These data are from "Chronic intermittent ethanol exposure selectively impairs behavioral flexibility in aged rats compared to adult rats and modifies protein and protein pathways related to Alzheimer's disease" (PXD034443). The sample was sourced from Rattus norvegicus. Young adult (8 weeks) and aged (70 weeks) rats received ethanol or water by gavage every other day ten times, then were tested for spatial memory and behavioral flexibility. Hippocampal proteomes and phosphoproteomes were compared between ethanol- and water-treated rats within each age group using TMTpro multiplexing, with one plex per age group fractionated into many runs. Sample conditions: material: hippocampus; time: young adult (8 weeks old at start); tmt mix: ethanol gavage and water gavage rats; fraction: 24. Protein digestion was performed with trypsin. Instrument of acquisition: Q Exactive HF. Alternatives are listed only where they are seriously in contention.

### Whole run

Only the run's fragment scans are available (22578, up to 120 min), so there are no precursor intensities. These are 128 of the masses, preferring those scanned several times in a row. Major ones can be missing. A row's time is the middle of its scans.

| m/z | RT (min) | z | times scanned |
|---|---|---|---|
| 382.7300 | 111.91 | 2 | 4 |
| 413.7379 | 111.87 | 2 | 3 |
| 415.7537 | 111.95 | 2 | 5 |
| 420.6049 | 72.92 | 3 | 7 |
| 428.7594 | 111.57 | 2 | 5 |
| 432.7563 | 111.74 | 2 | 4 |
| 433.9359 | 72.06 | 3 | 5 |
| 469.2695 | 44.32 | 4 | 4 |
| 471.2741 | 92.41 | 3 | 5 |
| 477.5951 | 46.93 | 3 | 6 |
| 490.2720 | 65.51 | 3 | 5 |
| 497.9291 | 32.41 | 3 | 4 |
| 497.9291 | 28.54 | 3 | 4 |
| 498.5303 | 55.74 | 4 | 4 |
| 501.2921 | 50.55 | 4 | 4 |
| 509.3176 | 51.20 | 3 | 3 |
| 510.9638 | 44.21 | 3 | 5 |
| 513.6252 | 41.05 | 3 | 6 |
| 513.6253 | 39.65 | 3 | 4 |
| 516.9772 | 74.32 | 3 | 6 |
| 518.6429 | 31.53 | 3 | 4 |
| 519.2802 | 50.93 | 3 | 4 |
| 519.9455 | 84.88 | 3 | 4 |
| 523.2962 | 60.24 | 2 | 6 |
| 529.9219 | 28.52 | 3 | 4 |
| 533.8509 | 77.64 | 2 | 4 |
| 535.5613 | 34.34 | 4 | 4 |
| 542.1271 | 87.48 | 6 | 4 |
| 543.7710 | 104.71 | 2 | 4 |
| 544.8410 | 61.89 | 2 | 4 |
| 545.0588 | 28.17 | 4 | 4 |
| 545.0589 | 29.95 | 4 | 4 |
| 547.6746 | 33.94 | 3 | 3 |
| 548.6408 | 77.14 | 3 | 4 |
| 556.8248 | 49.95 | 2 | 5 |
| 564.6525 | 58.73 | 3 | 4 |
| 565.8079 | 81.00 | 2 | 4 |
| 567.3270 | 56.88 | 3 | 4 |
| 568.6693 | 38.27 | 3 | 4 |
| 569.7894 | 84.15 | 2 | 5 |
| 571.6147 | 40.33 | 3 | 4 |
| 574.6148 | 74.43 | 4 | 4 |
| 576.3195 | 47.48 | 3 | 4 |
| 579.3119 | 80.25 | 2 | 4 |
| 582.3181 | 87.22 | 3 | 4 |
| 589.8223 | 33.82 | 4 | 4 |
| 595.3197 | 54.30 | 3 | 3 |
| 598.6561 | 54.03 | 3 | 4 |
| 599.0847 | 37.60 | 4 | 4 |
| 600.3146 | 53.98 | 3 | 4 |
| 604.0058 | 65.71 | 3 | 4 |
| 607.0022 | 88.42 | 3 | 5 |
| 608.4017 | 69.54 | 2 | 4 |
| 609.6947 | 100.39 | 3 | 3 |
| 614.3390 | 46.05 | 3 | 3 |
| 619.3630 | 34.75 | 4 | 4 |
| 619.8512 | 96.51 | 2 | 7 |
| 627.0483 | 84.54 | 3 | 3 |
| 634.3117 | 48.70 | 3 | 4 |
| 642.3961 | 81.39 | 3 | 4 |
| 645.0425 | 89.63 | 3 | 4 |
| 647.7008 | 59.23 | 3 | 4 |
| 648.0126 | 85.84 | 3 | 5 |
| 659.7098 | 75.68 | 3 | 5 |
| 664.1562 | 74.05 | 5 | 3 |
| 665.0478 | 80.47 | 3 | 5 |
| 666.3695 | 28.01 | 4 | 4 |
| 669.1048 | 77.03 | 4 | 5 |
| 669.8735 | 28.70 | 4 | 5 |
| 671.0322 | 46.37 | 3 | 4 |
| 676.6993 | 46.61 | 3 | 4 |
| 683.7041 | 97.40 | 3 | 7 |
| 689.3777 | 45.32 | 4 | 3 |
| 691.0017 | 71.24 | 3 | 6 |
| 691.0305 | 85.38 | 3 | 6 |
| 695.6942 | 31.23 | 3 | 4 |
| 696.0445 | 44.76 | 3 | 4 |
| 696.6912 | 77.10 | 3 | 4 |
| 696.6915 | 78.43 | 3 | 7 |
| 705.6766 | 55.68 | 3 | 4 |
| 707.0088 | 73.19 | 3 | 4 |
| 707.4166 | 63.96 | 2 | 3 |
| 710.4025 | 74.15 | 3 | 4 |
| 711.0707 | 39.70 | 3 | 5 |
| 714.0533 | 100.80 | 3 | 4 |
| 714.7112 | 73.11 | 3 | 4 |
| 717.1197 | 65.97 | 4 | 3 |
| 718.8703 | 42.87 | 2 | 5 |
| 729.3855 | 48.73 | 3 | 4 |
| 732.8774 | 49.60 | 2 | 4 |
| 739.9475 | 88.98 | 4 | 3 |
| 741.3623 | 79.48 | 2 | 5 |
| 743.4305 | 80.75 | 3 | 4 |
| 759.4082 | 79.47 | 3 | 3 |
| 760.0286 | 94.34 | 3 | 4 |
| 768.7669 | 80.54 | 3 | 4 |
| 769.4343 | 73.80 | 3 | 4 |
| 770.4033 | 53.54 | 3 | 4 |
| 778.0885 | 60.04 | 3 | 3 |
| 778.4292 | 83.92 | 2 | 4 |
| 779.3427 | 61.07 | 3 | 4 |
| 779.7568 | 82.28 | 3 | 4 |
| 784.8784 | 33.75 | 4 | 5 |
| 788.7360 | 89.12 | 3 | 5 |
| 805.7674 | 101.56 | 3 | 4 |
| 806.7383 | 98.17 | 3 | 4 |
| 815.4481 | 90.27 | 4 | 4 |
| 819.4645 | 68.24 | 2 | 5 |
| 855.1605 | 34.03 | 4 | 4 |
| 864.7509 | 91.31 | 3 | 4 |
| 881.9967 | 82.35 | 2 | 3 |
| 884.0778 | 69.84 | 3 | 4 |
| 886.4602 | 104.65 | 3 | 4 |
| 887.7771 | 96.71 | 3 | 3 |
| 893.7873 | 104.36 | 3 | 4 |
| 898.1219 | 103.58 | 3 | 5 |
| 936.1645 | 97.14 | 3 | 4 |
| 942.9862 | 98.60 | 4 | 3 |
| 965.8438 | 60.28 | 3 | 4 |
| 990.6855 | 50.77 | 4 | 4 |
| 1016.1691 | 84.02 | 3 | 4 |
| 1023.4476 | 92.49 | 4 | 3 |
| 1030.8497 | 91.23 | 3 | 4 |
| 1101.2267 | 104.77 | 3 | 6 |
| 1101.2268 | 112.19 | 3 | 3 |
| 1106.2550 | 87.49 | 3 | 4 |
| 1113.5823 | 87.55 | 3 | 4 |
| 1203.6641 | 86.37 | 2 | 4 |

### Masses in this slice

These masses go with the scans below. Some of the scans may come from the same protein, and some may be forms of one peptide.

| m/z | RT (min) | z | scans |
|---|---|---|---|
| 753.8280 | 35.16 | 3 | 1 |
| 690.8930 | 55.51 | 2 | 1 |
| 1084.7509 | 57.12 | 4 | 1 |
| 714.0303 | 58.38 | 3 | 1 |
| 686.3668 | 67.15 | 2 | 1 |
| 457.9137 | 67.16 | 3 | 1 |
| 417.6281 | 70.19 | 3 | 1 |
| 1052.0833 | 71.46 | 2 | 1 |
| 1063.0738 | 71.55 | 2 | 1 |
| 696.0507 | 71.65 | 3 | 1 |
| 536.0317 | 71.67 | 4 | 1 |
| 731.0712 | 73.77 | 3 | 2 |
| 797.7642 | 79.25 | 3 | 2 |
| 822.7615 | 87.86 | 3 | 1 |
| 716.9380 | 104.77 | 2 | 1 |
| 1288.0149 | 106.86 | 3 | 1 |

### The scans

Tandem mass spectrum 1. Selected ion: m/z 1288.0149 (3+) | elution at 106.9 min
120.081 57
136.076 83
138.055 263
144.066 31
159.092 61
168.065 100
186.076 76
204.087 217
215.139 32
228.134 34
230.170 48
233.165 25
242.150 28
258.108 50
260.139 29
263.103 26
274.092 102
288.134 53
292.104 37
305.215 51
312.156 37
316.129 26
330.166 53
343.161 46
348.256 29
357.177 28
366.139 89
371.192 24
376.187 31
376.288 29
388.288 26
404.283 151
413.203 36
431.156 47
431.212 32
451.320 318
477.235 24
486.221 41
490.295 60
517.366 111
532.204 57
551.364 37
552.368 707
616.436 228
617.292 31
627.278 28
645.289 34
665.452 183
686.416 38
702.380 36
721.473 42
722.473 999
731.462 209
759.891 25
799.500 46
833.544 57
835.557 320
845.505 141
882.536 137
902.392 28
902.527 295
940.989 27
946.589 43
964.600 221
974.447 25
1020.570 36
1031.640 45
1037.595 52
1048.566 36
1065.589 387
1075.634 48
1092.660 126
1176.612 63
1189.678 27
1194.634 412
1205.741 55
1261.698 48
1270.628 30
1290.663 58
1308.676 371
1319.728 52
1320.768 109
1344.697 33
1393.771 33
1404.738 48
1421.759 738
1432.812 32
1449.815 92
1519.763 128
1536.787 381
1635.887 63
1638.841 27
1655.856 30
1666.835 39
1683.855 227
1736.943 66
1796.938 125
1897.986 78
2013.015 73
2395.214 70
Peak assignments: 120.081: immonium F, 136.076: immonium Y, 159.092: immonium W, 215.139: int IT, 228.134: int NI, 242.150: int LQ, 258.108: int QE, 260.139: int TW-CO, 263.103: int DF, 288.134: int TW, 305.215: cleaved tag, 312.156: int ITD-H2O, 316.129: int WE, 330.166: int ITD, 343.161: int NID, 357.177: int ENI, 371.192: int LQE, 376.187: int IDF, 376.288: a1, 404.283: b1, 431.156: int WED, 431.212: int TDIT, 451.320: y1, 477.235: int DFIT, 486.221: int EDLQ, 517.366: b2, 532.204: int TWED, 552.368: y2, 616.436: b3, 665.452: y3, 722.473: y4, 731.462: b4, 835.557: y5, 845.505: b5, 902.527: b6, 946.589: y6-H2O, 964.600: y6, 1037.595: a7, 1048.566: b7-NH3, 1065.589: b7, 1075.634: y7-NH3, 1092.660: y7, 1176.612: b8-H2O, 1194.634: b8, 1205.741: y8, 1290.663: b9-H2O, 1308.676: b9, 1320.768: y9, 1393.771: a10, 1404.738: b10-NH3, 1421.759: b10, 1449.815: y10, 1519.763: b11-NH3, 1536.787: b11, 1635.887: y11, 1655.856: a12, 1666.835: b12-NH3, 1683.855: b12, 1736.943: y12, 1796.938: b13, 1897.986: b14, 2013.015: b15, 2395.214: b18-H2O
Top hit: [TMTpro]-VLVDNGYENIDFITDITWEDLQEIGITK[TMTpro] - 99%

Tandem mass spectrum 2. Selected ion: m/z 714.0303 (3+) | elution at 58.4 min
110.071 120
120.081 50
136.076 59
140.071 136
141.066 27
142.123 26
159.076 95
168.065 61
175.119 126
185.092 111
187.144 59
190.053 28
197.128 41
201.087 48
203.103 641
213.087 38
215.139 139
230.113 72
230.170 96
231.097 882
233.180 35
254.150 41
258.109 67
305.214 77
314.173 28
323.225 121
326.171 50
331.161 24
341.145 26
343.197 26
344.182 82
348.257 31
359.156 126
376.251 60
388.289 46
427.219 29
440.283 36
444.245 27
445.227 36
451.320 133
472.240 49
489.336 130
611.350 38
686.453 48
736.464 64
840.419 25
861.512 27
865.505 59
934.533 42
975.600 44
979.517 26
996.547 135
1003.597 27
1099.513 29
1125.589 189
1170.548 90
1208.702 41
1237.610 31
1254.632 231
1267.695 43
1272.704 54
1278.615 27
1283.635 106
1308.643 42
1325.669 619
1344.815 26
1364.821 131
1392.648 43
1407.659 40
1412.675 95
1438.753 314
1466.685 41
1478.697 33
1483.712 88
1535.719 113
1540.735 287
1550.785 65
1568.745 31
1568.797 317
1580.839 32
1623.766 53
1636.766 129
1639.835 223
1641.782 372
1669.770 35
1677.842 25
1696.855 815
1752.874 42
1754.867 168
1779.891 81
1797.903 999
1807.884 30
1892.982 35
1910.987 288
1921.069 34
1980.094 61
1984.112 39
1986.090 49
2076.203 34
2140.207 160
Peak assignments: 175.119: y1, 203.103: a2, 213.087: b2-H2O, 230.113: int TGA, 231.097: b2, 258.109: int GAE, 305.214: cleaved tag, 314.173: int AEI, 326.171: b3-H2O, 343.197: int ITGA, 344.182: b3, 359.156: int TGAE, 427.219: b4-H2O, 445.227: b4, 736.464: y3, 865.505: y4, 979.517: y5-NH3, 996.547: y5, 1125.589: y6, 1237.610: y7-NH3, 1254.632: y7, 1308.643: y8-NH3, 1325.669: y8, 1438.753: y9, 1677.842: y12-H2O
Top hit: TEITGAEIAEEMEK[TMTpro]ER - 99%

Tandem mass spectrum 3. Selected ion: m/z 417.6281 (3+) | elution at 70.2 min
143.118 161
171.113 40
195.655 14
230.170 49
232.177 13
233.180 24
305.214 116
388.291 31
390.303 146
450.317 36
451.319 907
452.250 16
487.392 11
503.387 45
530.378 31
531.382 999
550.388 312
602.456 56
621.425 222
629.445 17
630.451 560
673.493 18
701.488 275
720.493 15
Peak assignments: no assignments
Top hit: none found

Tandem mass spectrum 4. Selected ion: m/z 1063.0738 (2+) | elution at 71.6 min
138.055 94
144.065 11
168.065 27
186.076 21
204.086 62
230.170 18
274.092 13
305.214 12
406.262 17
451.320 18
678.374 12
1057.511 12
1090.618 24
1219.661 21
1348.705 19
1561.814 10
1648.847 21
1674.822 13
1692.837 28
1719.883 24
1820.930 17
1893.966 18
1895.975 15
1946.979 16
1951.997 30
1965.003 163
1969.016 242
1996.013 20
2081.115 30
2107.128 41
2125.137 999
Peak assignments: 305.214: cleaved tag, 406.262: b1, 451.320: y1, 678.374: b4, 1057.511: b7, 1219.661: y8, 1348.705: y9, 1561.814: y11, 1648.847: y12, 1674.822: b13, 1719.883: y13, 2125.137: precursor
Top hit: [TMTpro]-TASNVEEAFINTAK[TMTpro] and a sodium ion in place of a proton (+21.982 Da), position not fixed by the fragments - 40%

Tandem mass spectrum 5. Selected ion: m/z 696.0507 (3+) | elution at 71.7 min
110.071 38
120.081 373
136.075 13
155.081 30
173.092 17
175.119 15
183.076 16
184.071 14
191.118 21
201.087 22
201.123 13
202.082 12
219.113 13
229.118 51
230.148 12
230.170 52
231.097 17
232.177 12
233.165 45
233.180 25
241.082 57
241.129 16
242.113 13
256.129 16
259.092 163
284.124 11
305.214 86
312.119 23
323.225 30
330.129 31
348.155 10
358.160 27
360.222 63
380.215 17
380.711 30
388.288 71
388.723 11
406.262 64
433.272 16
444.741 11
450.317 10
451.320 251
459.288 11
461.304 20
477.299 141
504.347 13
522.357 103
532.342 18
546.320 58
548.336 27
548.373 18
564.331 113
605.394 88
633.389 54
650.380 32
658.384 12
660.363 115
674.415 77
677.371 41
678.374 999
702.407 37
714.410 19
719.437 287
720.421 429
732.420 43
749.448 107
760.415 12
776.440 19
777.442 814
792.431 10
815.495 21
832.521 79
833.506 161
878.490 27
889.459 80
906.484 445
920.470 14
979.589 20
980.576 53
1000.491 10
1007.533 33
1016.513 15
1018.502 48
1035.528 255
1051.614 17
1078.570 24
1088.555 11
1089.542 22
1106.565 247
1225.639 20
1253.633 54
Peak assignments: 120.081: immonium F, 155.081: int TA-H2O, 173.092: int TA, 183.076: int EA-H2O, 184.071: int SN-H2O, 191.118: int AF-CO, 201.087: int EA, 201.123: int VE-CO, 202.082: int SN, 219.113: int AF, 229.118: int VE, 231.097: int EE-CO, 241.082: int EE-H2O, 259.092: int EE, 305.214: cleaved tag, 312.119: int EEA-H2O, 330.129: int EEA, 348.155: int EAF, 358.160: int VEE, 406.262: b1, 451.320: y1, 459.288: b2-H2O, 477.299: b2, 504.347: y2-H2O, 522.357: y2, 546.320: b3-H2O, 564.331: b3, 605.394: y3-H2O, 650.380: a4, 660.363: b4-H2O, 678.374: b4, 702.407: y4-H2O, 720.421: y4, 749.448: a5, 760.415: b5-NH3, 777.442: b5, 815.495: y5-H2O, 833.506: y5, 878.490: a6, 889.459: b6-NH3, 906.484: b6, 980.576: y6, 1007.533: a7, 1018.502: b7-NH3, 1035.528: b7, 1051.614: y7, 1078.570: a8, 1088.555: b8-H2O, 1089.542: b8-NH3, 1106.565: b8, 1225.639: a9, 1253.633: b9
Top hit: [TMTpro]-TASNVEEAFIN[Ammonia-loss]TAK[TMTpro] - 75%

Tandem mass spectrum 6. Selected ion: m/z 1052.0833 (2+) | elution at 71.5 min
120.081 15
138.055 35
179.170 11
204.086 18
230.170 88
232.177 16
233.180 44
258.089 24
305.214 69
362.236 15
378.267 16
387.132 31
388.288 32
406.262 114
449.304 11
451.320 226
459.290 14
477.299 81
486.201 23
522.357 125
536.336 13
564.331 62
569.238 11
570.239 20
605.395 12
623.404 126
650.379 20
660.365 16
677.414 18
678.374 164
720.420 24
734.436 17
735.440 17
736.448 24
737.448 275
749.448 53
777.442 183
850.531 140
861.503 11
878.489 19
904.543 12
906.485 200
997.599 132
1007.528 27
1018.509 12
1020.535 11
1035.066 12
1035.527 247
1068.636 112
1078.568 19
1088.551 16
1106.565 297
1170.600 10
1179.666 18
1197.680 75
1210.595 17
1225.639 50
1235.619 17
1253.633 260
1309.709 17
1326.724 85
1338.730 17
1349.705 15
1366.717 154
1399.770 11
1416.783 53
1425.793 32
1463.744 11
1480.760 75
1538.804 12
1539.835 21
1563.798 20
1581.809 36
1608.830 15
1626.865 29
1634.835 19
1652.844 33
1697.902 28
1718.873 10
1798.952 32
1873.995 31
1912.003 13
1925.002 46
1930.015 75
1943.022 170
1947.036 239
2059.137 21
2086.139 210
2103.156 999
Peak assignments: 120.081: immonium F, 305.214: cleaved tag, 378.267: a1, 406.262: b1, 449.304: a2, 451.320: y1, 459.290: b2-H2O, 477.299: b2, 522.357: y2, 536.336: a3, 564.331: b3, 605.395: y3-H2O, 623.404: y3, 650.379: a4, 660.365: b4-H2O, 678.374: b4, 720.420: y4-NH3, 737.448: y4, 749.448: a5, 777.442: b5, 850.531: y5, 878.489: a6, 906.485: b6, 997.599: y6, 1007.528: a7, 1018.509: b7-NH3, 1035.527: b7, 1068.636: y7, 1078.568: a8, 1088.551: b8-H2O, 1106.565: b8, 1179.666: y8-H2O, 1197.680: y8, 1225.639: a9, 1235.619: b9-H2O, 1253.633: b9, 1326.724: y9, 1338.730: a10, 1366.717: b10, 1425.793: y10, 1463.744: b11-NH3, 1480.760: b11, 1539.835: y11, 1563.798: b12-H2O, 1581.809: b12, 1626.865: y12, 1634.835: b13-H2O, 1652.844: b13, 1697.902: y13, 2103.156: precursor
Top hit: [TMTpro]-TASNVEEAFINTAK[TMTpro] - 99%

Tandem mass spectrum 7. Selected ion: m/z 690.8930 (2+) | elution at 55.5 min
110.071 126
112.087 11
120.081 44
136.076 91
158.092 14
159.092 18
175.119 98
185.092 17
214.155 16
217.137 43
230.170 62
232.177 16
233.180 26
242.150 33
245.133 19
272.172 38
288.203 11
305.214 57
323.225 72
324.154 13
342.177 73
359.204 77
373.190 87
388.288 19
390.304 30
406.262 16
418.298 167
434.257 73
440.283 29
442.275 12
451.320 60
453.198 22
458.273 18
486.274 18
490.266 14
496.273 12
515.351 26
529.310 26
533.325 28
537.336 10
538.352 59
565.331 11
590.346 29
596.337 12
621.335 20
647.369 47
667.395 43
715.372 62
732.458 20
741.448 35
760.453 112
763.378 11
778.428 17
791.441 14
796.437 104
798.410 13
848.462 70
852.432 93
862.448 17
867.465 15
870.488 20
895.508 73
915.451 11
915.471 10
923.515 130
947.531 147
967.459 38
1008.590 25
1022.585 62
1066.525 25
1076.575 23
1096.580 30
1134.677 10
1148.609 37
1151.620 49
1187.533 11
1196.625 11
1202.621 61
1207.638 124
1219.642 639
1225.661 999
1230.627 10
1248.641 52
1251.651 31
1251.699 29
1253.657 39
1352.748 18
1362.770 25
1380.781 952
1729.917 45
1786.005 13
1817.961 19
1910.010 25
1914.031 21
Peak assignments: 112.087: immonium R-NH3, 136.076: immonium Y, 158.092: y1-NH3, 175.119: y1, 305.214: cleaved tag, 342.177: y3-NH3, 359.204: y3, 406.262: a1, 434.257: b1, 458.273: y4, 533.325: b2, 590.346: b3, 621.335: y5, 647.369: b4, 732.458: a5, 760.453: b5, 791.441: y7, 848.462: y8, 923.515: b6, 947.531: y9, 1022.585: b7, 1380.781: precursor
Top hit: [TMTpro]-EVGGLYVPSR - 99%

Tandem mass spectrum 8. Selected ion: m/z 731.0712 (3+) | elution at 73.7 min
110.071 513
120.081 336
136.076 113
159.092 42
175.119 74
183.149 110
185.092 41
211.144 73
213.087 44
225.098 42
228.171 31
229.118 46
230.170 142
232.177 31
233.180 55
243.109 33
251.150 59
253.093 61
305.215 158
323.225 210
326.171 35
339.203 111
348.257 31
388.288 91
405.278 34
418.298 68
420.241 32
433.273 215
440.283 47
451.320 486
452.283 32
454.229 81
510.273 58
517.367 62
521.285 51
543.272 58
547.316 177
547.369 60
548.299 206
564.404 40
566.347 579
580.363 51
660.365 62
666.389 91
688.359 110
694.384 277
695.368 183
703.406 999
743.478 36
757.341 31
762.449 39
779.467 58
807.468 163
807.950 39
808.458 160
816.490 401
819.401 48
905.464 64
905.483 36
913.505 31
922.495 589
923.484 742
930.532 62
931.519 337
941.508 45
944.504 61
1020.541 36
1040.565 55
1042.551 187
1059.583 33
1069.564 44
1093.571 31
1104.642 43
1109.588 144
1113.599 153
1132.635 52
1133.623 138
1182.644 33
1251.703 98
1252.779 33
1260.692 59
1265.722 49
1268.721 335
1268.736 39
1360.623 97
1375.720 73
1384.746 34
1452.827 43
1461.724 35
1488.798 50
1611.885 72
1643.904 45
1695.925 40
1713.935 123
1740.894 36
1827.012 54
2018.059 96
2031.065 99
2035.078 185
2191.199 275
Peak assignments: 110.071: immonium H, 120.081: immonium F, 183.149: int PL-CO, 185.092: int DP-CO, 211.144: int PL, 213.087: int DP, 225.098: int HD-CO, 229.118: int ID, 251.150: int LH, 253.093: int HD, 305.215: cleaved tag, 326.171: int IDP, 339.203: int PLQ, 405.278: a1, 433.273: b1, 451.320: y1, 454.229: int DPLQ, 521.285: y6-H2O^2, 547.316: b2, 566.347: y2, 666.389: a3, 694.384: b3, 703.406: y3, 807.468: b4, 816.490: y4, 905.464: b5-NH3, 913.505: y5-H2O, 922.495: b5, 931.519: y5, 1042.551: y6-NH3, 1059.583: y6, 1104.642: a7, 1132.635: b7, 1251.703: y8-H2O, 1260.692: b8, 1375.720: b9, 1384.746: y9, 1488.798: b10, 1740.894: b12, 2191.199: precursor
Top hit: [TMTpro]-QNFIDPLQN[Deamidated]LHDK[TMTpro] - 99%

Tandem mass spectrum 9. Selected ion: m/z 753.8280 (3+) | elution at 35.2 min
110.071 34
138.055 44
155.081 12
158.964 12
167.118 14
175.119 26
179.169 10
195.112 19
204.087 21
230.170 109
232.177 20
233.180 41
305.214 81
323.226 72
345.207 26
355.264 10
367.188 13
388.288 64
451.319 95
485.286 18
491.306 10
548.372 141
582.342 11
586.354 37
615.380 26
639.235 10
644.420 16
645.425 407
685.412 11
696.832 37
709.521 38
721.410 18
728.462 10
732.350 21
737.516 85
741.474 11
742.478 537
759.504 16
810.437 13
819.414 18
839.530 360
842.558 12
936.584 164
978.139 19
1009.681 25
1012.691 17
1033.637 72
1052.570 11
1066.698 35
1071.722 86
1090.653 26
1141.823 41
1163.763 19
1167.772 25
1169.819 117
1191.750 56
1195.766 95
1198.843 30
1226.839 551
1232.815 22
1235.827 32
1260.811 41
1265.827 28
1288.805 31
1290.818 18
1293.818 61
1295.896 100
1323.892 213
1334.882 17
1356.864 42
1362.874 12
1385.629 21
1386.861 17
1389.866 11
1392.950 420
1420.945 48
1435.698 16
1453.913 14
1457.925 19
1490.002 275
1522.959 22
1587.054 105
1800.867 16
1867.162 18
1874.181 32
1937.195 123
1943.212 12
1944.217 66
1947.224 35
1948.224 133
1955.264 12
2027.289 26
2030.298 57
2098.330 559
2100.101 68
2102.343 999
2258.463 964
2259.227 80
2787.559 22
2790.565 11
Peak assignments: 305.214: cleaved tag, 451.319: y1, 548.372: y2, 645.425: y3, 709.521: a1, 737.516: b1, 742.478: y4, 759.504: b6^2, 839.530: y5, 936.584: y6, 1033.637: y7, 1090.653: y8, 1141.823: a2, 1169.819: b2, 1198.843: a3, 1226.839: b3, 1295.896: a4, 1323.892: b4, 1392.950: a5, 1420.945: b5, 1522.959: y9
Top hit: [TMTpro]-K[TMTpro]K[TMTpro]GPPPPPPK[TMTpro] - 99%

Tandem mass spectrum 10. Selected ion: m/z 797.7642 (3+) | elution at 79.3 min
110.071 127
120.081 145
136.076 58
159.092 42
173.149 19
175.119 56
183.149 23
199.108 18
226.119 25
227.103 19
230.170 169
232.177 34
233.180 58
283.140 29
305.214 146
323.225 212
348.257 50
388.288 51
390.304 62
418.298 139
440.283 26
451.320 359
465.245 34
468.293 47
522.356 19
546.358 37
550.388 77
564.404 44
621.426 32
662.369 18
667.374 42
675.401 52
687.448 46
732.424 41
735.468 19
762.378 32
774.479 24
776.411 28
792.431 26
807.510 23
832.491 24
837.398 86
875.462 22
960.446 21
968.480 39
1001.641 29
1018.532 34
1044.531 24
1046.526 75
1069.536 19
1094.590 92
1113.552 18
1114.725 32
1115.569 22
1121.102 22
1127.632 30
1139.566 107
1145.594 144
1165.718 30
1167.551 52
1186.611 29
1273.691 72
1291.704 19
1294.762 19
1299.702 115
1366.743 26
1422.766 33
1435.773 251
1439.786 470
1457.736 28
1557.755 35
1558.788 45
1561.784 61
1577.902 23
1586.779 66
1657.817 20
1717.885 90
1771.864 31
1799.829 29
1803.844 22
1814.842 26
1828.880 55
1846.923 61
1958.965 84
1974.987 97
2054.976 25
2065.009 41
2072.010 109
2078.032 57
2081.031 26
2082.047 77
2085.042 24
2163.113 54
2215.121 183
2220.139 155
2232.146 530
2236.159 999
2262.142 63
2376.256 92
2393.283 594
Peak assignments: 120.081: immonium F, 305.214: cleaved tag, 390.304: a1, 418.298: b1, 451.320: y1, 546.358: b2, 564.404: y2, 621.426: y3, 675.401: b3, 732.424: b4, 735.468: y4, 1115.569: b7
Top hit: [TMTpro]-IQEGVFDINNEANGIK[TMTpro] with a sodium ion in place of a proton (+21.982 Da); the site is not settled - 40%

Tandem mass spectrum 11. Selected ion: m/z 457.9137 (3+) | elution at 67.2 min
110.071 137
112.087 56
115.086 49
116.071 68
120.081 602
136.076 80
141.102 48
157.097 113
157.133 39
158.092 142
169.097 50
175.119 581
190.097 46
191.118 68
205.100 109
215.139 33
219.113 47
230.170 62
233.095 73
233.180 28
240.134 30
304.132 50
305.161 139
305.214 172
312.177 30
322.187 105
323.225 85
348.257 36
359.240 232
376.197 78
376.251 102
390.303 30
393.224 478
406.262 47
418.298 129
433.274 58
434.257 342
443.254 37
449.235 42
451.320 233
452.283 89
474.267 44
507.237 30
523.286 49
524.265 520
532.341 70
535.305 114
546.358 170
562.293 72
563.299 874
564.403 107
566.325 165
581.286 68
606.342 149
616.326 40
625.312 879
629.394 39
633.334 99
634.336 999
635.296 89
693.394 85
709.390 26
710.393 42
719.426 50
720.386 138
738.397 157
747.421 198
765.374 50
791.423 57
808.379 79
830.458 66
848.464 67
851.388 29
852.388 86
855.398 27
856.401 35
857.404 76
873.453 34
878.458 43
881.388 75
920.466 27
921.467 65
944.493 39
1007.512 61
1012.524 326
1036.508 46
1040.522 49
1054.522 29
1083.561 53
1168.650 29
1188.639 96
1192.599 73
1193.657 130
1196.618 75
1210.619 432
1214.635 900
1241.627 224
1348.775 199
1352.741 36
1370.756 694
Peak assignments: 112.087: immonium R-NH3, 120.081: immonium F, 158.092: y1-NH3, 175.119: y1, 191.118: int AF-CO, 205.100: int TM-CO, 215.139: int LT, 219.113: int AF, 233.095: int TM, 304.132: int TMA, 305.161: y2-NH3, 305.214: cleaved tag, 322.187: y2, 376.197: y3-NH3, 393.224: y3, 406.262: a1, 434.257: b1, 507.237: y4-NH3, 524.265: y4, 535.305: a2, 563.299: b2, 606.342: a3, 616.326: b3-H2O, 625.312: y5, 634.336: b3, 719.426: a4, 720.386: y6-H2O, 738.397: y6, 747.421: b4, 791.423: y7-H2O, 830.458: b5-H2O, 848.464: b5, 920.466: y8-H2O
Top hit: [TMTpro]-EEALTMAFR - 99%

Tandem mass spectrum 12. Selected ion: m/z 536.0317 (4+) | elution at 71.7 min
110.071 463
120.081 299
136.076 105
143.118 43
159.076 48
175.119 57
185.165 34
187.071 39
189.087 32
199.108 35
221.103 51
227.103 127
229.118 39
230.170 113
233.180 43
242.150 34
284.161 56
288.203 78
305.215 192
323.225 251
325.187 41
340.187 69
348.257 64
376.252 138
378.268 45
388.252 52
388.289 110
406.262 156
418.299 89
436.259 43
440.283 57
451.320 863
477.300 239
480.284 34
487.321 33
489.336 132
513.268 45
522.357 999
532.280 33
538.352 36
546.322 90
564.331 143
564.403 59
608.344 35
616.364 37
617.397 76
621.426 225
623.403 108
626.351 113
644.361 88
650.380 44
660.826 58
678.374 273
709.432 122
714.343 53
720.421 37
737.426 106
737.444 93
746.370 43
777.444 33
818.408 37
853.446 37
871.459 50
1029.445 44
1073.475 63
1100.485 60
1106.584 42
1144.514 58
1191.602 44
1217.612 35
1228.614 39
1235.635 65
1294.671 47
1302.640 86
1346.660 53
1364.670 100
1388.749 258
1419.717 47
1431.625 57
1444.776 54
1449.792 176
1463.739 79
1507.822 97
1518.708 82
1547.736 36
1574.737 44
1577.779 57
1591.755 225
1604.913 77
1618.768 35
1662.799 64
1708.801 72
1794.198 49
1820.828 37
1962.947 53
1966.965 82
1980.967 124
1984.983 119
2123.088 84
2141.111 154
Relative to scan 6, the neutral mass is about 37.95 Da heavier. Shared peaks include scan 6's b2, b3, b4, b5, y1, y2, y3 and y4. Moved by the same mass: that scan's b7 to 1073.475, b8 to 1144.514, b11 to 1518.708, y8 to 1235.635, y9 to 1364.670.
Peak assignments: 120.081: immonium F, 305.215: cleaved tag, 378.268: a1, 406.262: b1, 451.320: y1, 477.300: b2, 522.357: y2, 546.322: b3-H2O, 564.331: b3, 623.403: y3, 650.380: a4, 678.374: b4, 720.421: y4-NH3, 737.444: y4, 777.444: b5, 1073.475: b7, 1144.514: b8, 1217.612: y8-H2O, 1235.635: y8, 1346.660: y9-H2O, 1364.670: y9, 1463.739: y10, 1518.708: b11, 1577.779: y11, 2141.111: precursor
Top hit: [TMTpro]-TASNVEEAFINTAK[TMTpro] plus a calcium ion in place of two protons (+37.947 Da), site not determined - 90%

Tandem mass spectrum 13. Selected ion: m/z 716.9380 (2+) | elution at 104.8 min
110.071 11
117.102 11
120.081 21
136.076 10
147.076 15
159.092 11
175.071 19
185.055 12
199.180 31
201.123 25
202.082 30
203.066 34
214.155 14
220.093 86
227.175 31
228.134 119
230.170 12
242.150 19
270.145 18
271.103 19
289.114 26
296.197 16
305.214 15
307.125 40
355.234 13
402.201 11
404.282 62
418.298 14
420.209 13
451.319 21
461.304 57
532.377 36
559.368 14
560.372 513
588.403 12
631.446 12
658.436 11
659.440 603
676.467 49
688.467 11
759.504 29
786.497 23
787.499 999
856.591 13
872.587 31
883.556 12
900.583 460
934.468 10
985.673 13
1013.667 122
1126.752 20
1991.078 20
Peak assignments: 147.076: int SS-CO, 175.071: int SS, 199.180: int LL-CO, 201.123: int LS, 202.082: y2-H2O, 203.066: y2-NH3, 214.155: int QL-CO, 220.093: y2, 227.175: int LL, 228.134: int VQ, 242.150: int QL, 289.114: y3-H2O, 305.214: cleaved tag, 307.125: y3, 355.234: int QLL, 402.201: y4-H2O, 404.282: b1, 420.209: y4, 461.304: b2, 532.377: a3, 560.372: b3, 631.446: a4, 659.440: b4, 759.504: a5, 787.499: b5, 872.587: a6, 883.556: b6-NH3, 900.583: b6, 985.673: a7, 1013.667: b7, 1126.752: b8
Top hit: [TMTpro]-VGVVQLLLSSN - 99%

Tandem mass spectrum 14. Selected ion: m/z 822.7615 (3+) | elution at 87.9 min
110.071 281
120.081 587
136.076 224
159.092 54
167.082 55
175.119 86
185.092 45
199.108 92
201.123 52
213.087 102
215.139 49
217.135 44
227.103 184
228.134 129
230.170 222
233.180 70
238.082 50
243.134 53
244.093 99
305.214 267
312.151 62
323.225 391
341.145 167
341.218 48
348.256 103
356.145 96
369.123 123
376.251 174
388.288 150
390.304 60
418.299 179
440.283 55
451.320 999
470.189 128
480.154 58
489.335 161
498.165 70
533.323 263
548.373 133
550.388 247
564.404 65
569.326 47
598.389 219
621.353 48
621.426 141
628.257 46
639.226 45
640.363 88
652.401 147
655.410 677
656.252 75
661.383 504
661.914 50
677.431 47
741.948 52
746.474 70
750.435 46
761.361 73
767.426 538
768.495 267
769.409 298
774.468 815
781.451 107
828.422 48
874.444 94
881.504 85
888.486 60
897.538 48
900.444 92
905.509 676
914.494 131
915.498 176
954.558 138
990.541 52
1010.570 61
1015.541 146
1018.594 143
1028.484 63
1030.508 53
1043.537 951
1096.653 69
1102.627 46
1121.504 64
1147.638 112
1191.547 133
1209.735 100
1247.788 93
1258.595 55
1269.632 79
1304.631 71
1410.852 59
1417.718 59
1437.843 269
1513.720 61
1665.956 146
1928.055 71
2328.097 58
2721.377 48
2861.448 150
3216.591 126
Peak assignments: 120.081: immonium F, 136.076: immonium Y, 305.214: cleaved tag, 341.145: int PEN, 348.256: a1, 356.145: int EPE, 376.251: b1, 451.320: y1, 470.189: int EPEN, 489.335: b2, 598.389: y2, 652.401: b3, 655.410: y3, 656.252: int PENEGE, 767.426: b4, 768.495: y4, 897.538: y5, 914.494: b5, 954.558: y6, 1015.541: a6, 1043.537: b6, 1269.632: b8
Top hit: [TMTpro]-ALYDFEPENEGELGFK[TMTpro] - 99%

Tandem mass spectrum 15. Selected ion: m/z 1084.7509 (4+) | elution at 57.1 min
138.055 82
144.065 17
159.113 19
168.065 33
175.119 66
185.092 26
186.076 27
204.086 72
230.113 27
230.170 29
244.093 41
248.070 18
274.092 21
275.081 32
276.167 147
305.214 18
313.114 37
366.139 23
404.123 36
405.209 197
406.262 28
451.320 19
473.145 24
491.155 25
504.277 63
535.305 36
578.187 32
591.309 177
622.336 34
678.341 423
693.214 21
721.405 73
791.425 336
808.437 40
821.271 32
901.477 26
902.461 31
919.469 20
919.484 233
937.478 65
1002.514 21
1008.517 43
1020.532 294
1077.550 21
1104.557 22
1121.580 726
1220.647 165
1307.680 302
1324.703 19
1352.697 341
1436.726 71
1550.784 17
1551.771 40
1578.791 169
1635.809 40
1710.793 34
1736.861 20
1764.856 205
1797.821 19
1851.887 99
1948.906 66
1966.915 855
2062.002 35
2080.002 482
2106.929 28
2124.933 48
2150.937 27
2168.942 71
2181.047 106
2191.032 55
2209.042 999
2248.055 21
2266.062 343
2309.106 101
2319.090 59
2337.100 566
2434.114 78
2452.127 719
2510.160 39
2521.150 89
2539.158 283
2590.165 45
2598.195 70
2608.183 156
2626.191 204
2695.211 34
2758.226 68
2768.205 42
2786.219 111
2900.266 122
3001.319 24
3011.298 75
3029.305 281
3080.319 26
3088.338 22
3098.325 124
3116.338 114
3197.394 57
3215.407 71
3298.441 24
Peak assignments: 175.119: y1, 230.113: int TQ, 244.093: int NE, 248.070: int SC[Carbamidomethyl], 275.081: int C[Carbamidomethyl]N, 276.167: y2, 305.214: cleaved tag, 404.123: int C[Carbamidomethyl]NE, 405.209: y3, 406.262: b1, 491.155: int SC[Carbamidomethyl]NE, 504.277: y4, 535.305: b2, 591.309: y5, 622.336: b3, 678.341: y6, 721.405: b4, 791.425: y7, 808.437: b5, 901.477: y8-H2O, 902.461: y8-NH3, 919.469: b6-H2O, 919.484: y8, 937.478: b6, 1002.514: y9-H2O, 1008.517: b7, 1020.532: y9, 1104.557: y10-NH3, 1121.580: y10, 1220.647: y11, 1307.680: y12, 1324.703: a10, 1352.697: b10, 1436.726: y13, 1578.791: b12, 1635.809: b13, 1710.793: y15, 1736.861: a14, 1764.856: b14, 1797.821: y16, 1851.887: b15, 1948.906: b16-H2O, 1966.915: b16, 2062.002: b17-H2O, 2080.002: b17, 2181.047: a18, 2191.032: b18-H2O, 2209.042: b18, 2248.055: b19-H2O, 2266.062: b19, 2309.106: a20, 2319.090: b20-H2O, 2337.100: b20, 2434.114: b21-H2O, 2452.127: b21, 2521.150: b22-H2O, 2539.158: b22, 2598.195: a23, 2608.183: b23-H2O, 2626.191: b23, 2758.226: a24, 2768.205: b24-H2O, 2786.219: b24, 2900.266: b25, 3001.319: a26, 3011.298: b26-H2O, 3029.305: b26, 3088.338: a27, 3098.325: b27-H2O, 3116.338: b27, 3197.394: b28-H2O, 3215.407: b28, 3298.441: b29-H2O
Top hit: [TMTpro]-TESVSEASTRPEGESDLEGADSSC[Carbamidomethyl]NESVTTQLSSVETR - 99%

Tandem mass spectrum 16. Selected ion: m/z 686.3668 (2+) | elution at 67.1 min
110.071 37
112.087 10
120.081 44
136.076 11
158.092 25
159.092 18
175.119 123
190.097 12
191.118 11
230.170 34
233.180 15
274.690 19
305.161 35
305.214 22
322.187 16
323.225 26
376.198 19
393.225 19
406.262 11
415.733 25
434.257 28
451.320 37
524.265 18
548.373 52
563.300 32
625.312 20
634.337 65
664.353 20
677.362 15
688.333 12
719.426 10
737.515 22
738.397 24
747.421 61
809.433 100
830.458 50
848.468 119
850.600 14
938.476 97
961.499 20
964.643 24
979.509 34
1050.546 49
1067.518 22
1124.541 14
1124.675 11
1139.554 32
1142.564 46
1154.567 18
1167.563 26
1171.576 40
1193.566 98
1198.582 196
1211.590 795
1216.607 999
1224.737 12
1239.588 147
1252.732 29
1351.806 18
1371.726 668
The same neutral mass as scan 11, at another charge and at about the same time. Shared peaks include that scan's b4, b5, y1, y2, y3, y4, y5 and y6.
Peak assignments: 112.087: immonium R-NH3, 120.081: immonium F, 158.092: y1-NH3, 175.119: y1, 305.161: y2-NH3, 305.214: cleaved tag, 322.187: y2, 376.198: y3-NH3, 393.225: y3, 406.262: a1, 434.257: b1, 524.265: y4, 563.300: b2, 625.312: y5, 634.337: b3, 677.362: precursor-H2O^2, 719.426: a4, 738.397: y6, 747.421: b4, 809.433: y7, 830.458: b5-H2O, 848.468: b5, 938.476: y8, 961.499: b6-H2O, 979.509: b6, 1050.546: b7, 1371.726: precursor
Top hit: [TMTpro]-EEALTMAFR - 99%

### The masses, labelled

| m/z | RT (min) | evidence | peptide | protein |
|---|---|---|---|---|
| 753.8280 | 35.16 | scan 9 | [TMTpro]-K[TMTpro]K[TMTpro]GPPPPPPK[TMTpro] | Caskin1 |
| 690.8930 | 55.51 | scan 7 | [TMTpro]-EVGGLYVPSR | Asap1 |
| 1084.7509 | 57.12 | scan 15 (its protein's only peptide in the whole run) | [TMTpro]-TESVSEASTRPEGESDLEGADSSC[Carbamidomethyl]NESVTTQLSSVETR | Hecw2 (rests on one peptide) |
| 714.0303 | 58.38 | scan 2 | TEITGAEIAEEMEK[TMTpro]ER | Asap1 |
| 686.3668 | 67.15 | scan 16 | [TMTpro]-EEALTMAFR | Asap1 |
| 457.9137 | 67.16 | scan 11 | [TMTpro]-EEALTMAFR | Asap1 |
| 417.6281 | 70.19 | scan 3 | unknown | - |
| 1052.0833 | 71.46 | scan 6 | [TMTpro]-TASNVEEAFINTAK[TMTpro] | Rab2a |
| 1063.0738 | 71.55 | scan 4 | [TMTpro]-TASNVEEAFINTAK[TMTpro] with a sodium ion in place of a proton (+21.982 Da); the site is not settled (only a guess) | Rab2a, if the peptide is right |
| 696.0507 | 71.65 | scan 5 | [TMTpro]-TASNVEEAFIN[Ammonia-loss]TAK[TMTpro] (uncertain) | Rab2a, if the peptide is right |
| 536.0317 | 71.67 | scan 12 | [TMTpro]-TASNVEEAFINTAK[TMTpro] plus a calcium ion in place of two protons (+37.947 Da), site not determined | Rab2a |
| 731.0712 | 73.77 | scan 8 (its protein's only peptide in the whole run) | [TMTpro]-QNFIDPLQN[Deamidated]LHDK[TMTpro] | Sh3gl2 (rests on one peptide) |
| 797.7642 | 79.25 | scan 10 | [TMTpro]-IQEGVFDINNEANGIK[TMTpro] with a sodium ion in place of a proton (+21.982 Da) (unlocalised) (only a guess) | Rab2a, if the peptide is right |
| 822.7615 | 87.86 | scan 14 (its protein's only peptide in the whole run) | [TMTpro]-ALYDFEPENEGELGFK[TMTpro] | Sh3gl2 (rests on one peptide) |
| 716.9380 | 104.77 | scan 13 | [TMTpro]-VGVVQLLLSSN | Caskin1 |
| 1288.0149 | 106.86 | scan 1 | [TMTpro]-VLVDNGYENIDFITDITWEDLQEIGITK[TMTpro] | Caskin1 |

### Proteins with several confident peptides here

- Scans 1, 9 and 13: 3 peptides of Caskin-1 (Caskin1, Q8VHK2). These scans cover residues 161-171, 563-590 and 943-952 of its 1430 residues.
- Scans 2, 7, 11 and 16: 3 peptides of Arf-GAP with SH3 domain, ANK repeat and PH domain-containing protein 1 (Asap1, Q1AAU6). These scans cover residues 196-211, 303-312 and 428-436 of its 1144 residues.
- Scans 8 and 14: 2 peptides of Endophilin-A1 (Sh3gl2, O35179). These scans cover residues 137-149 and 297-312 of its 352 residues.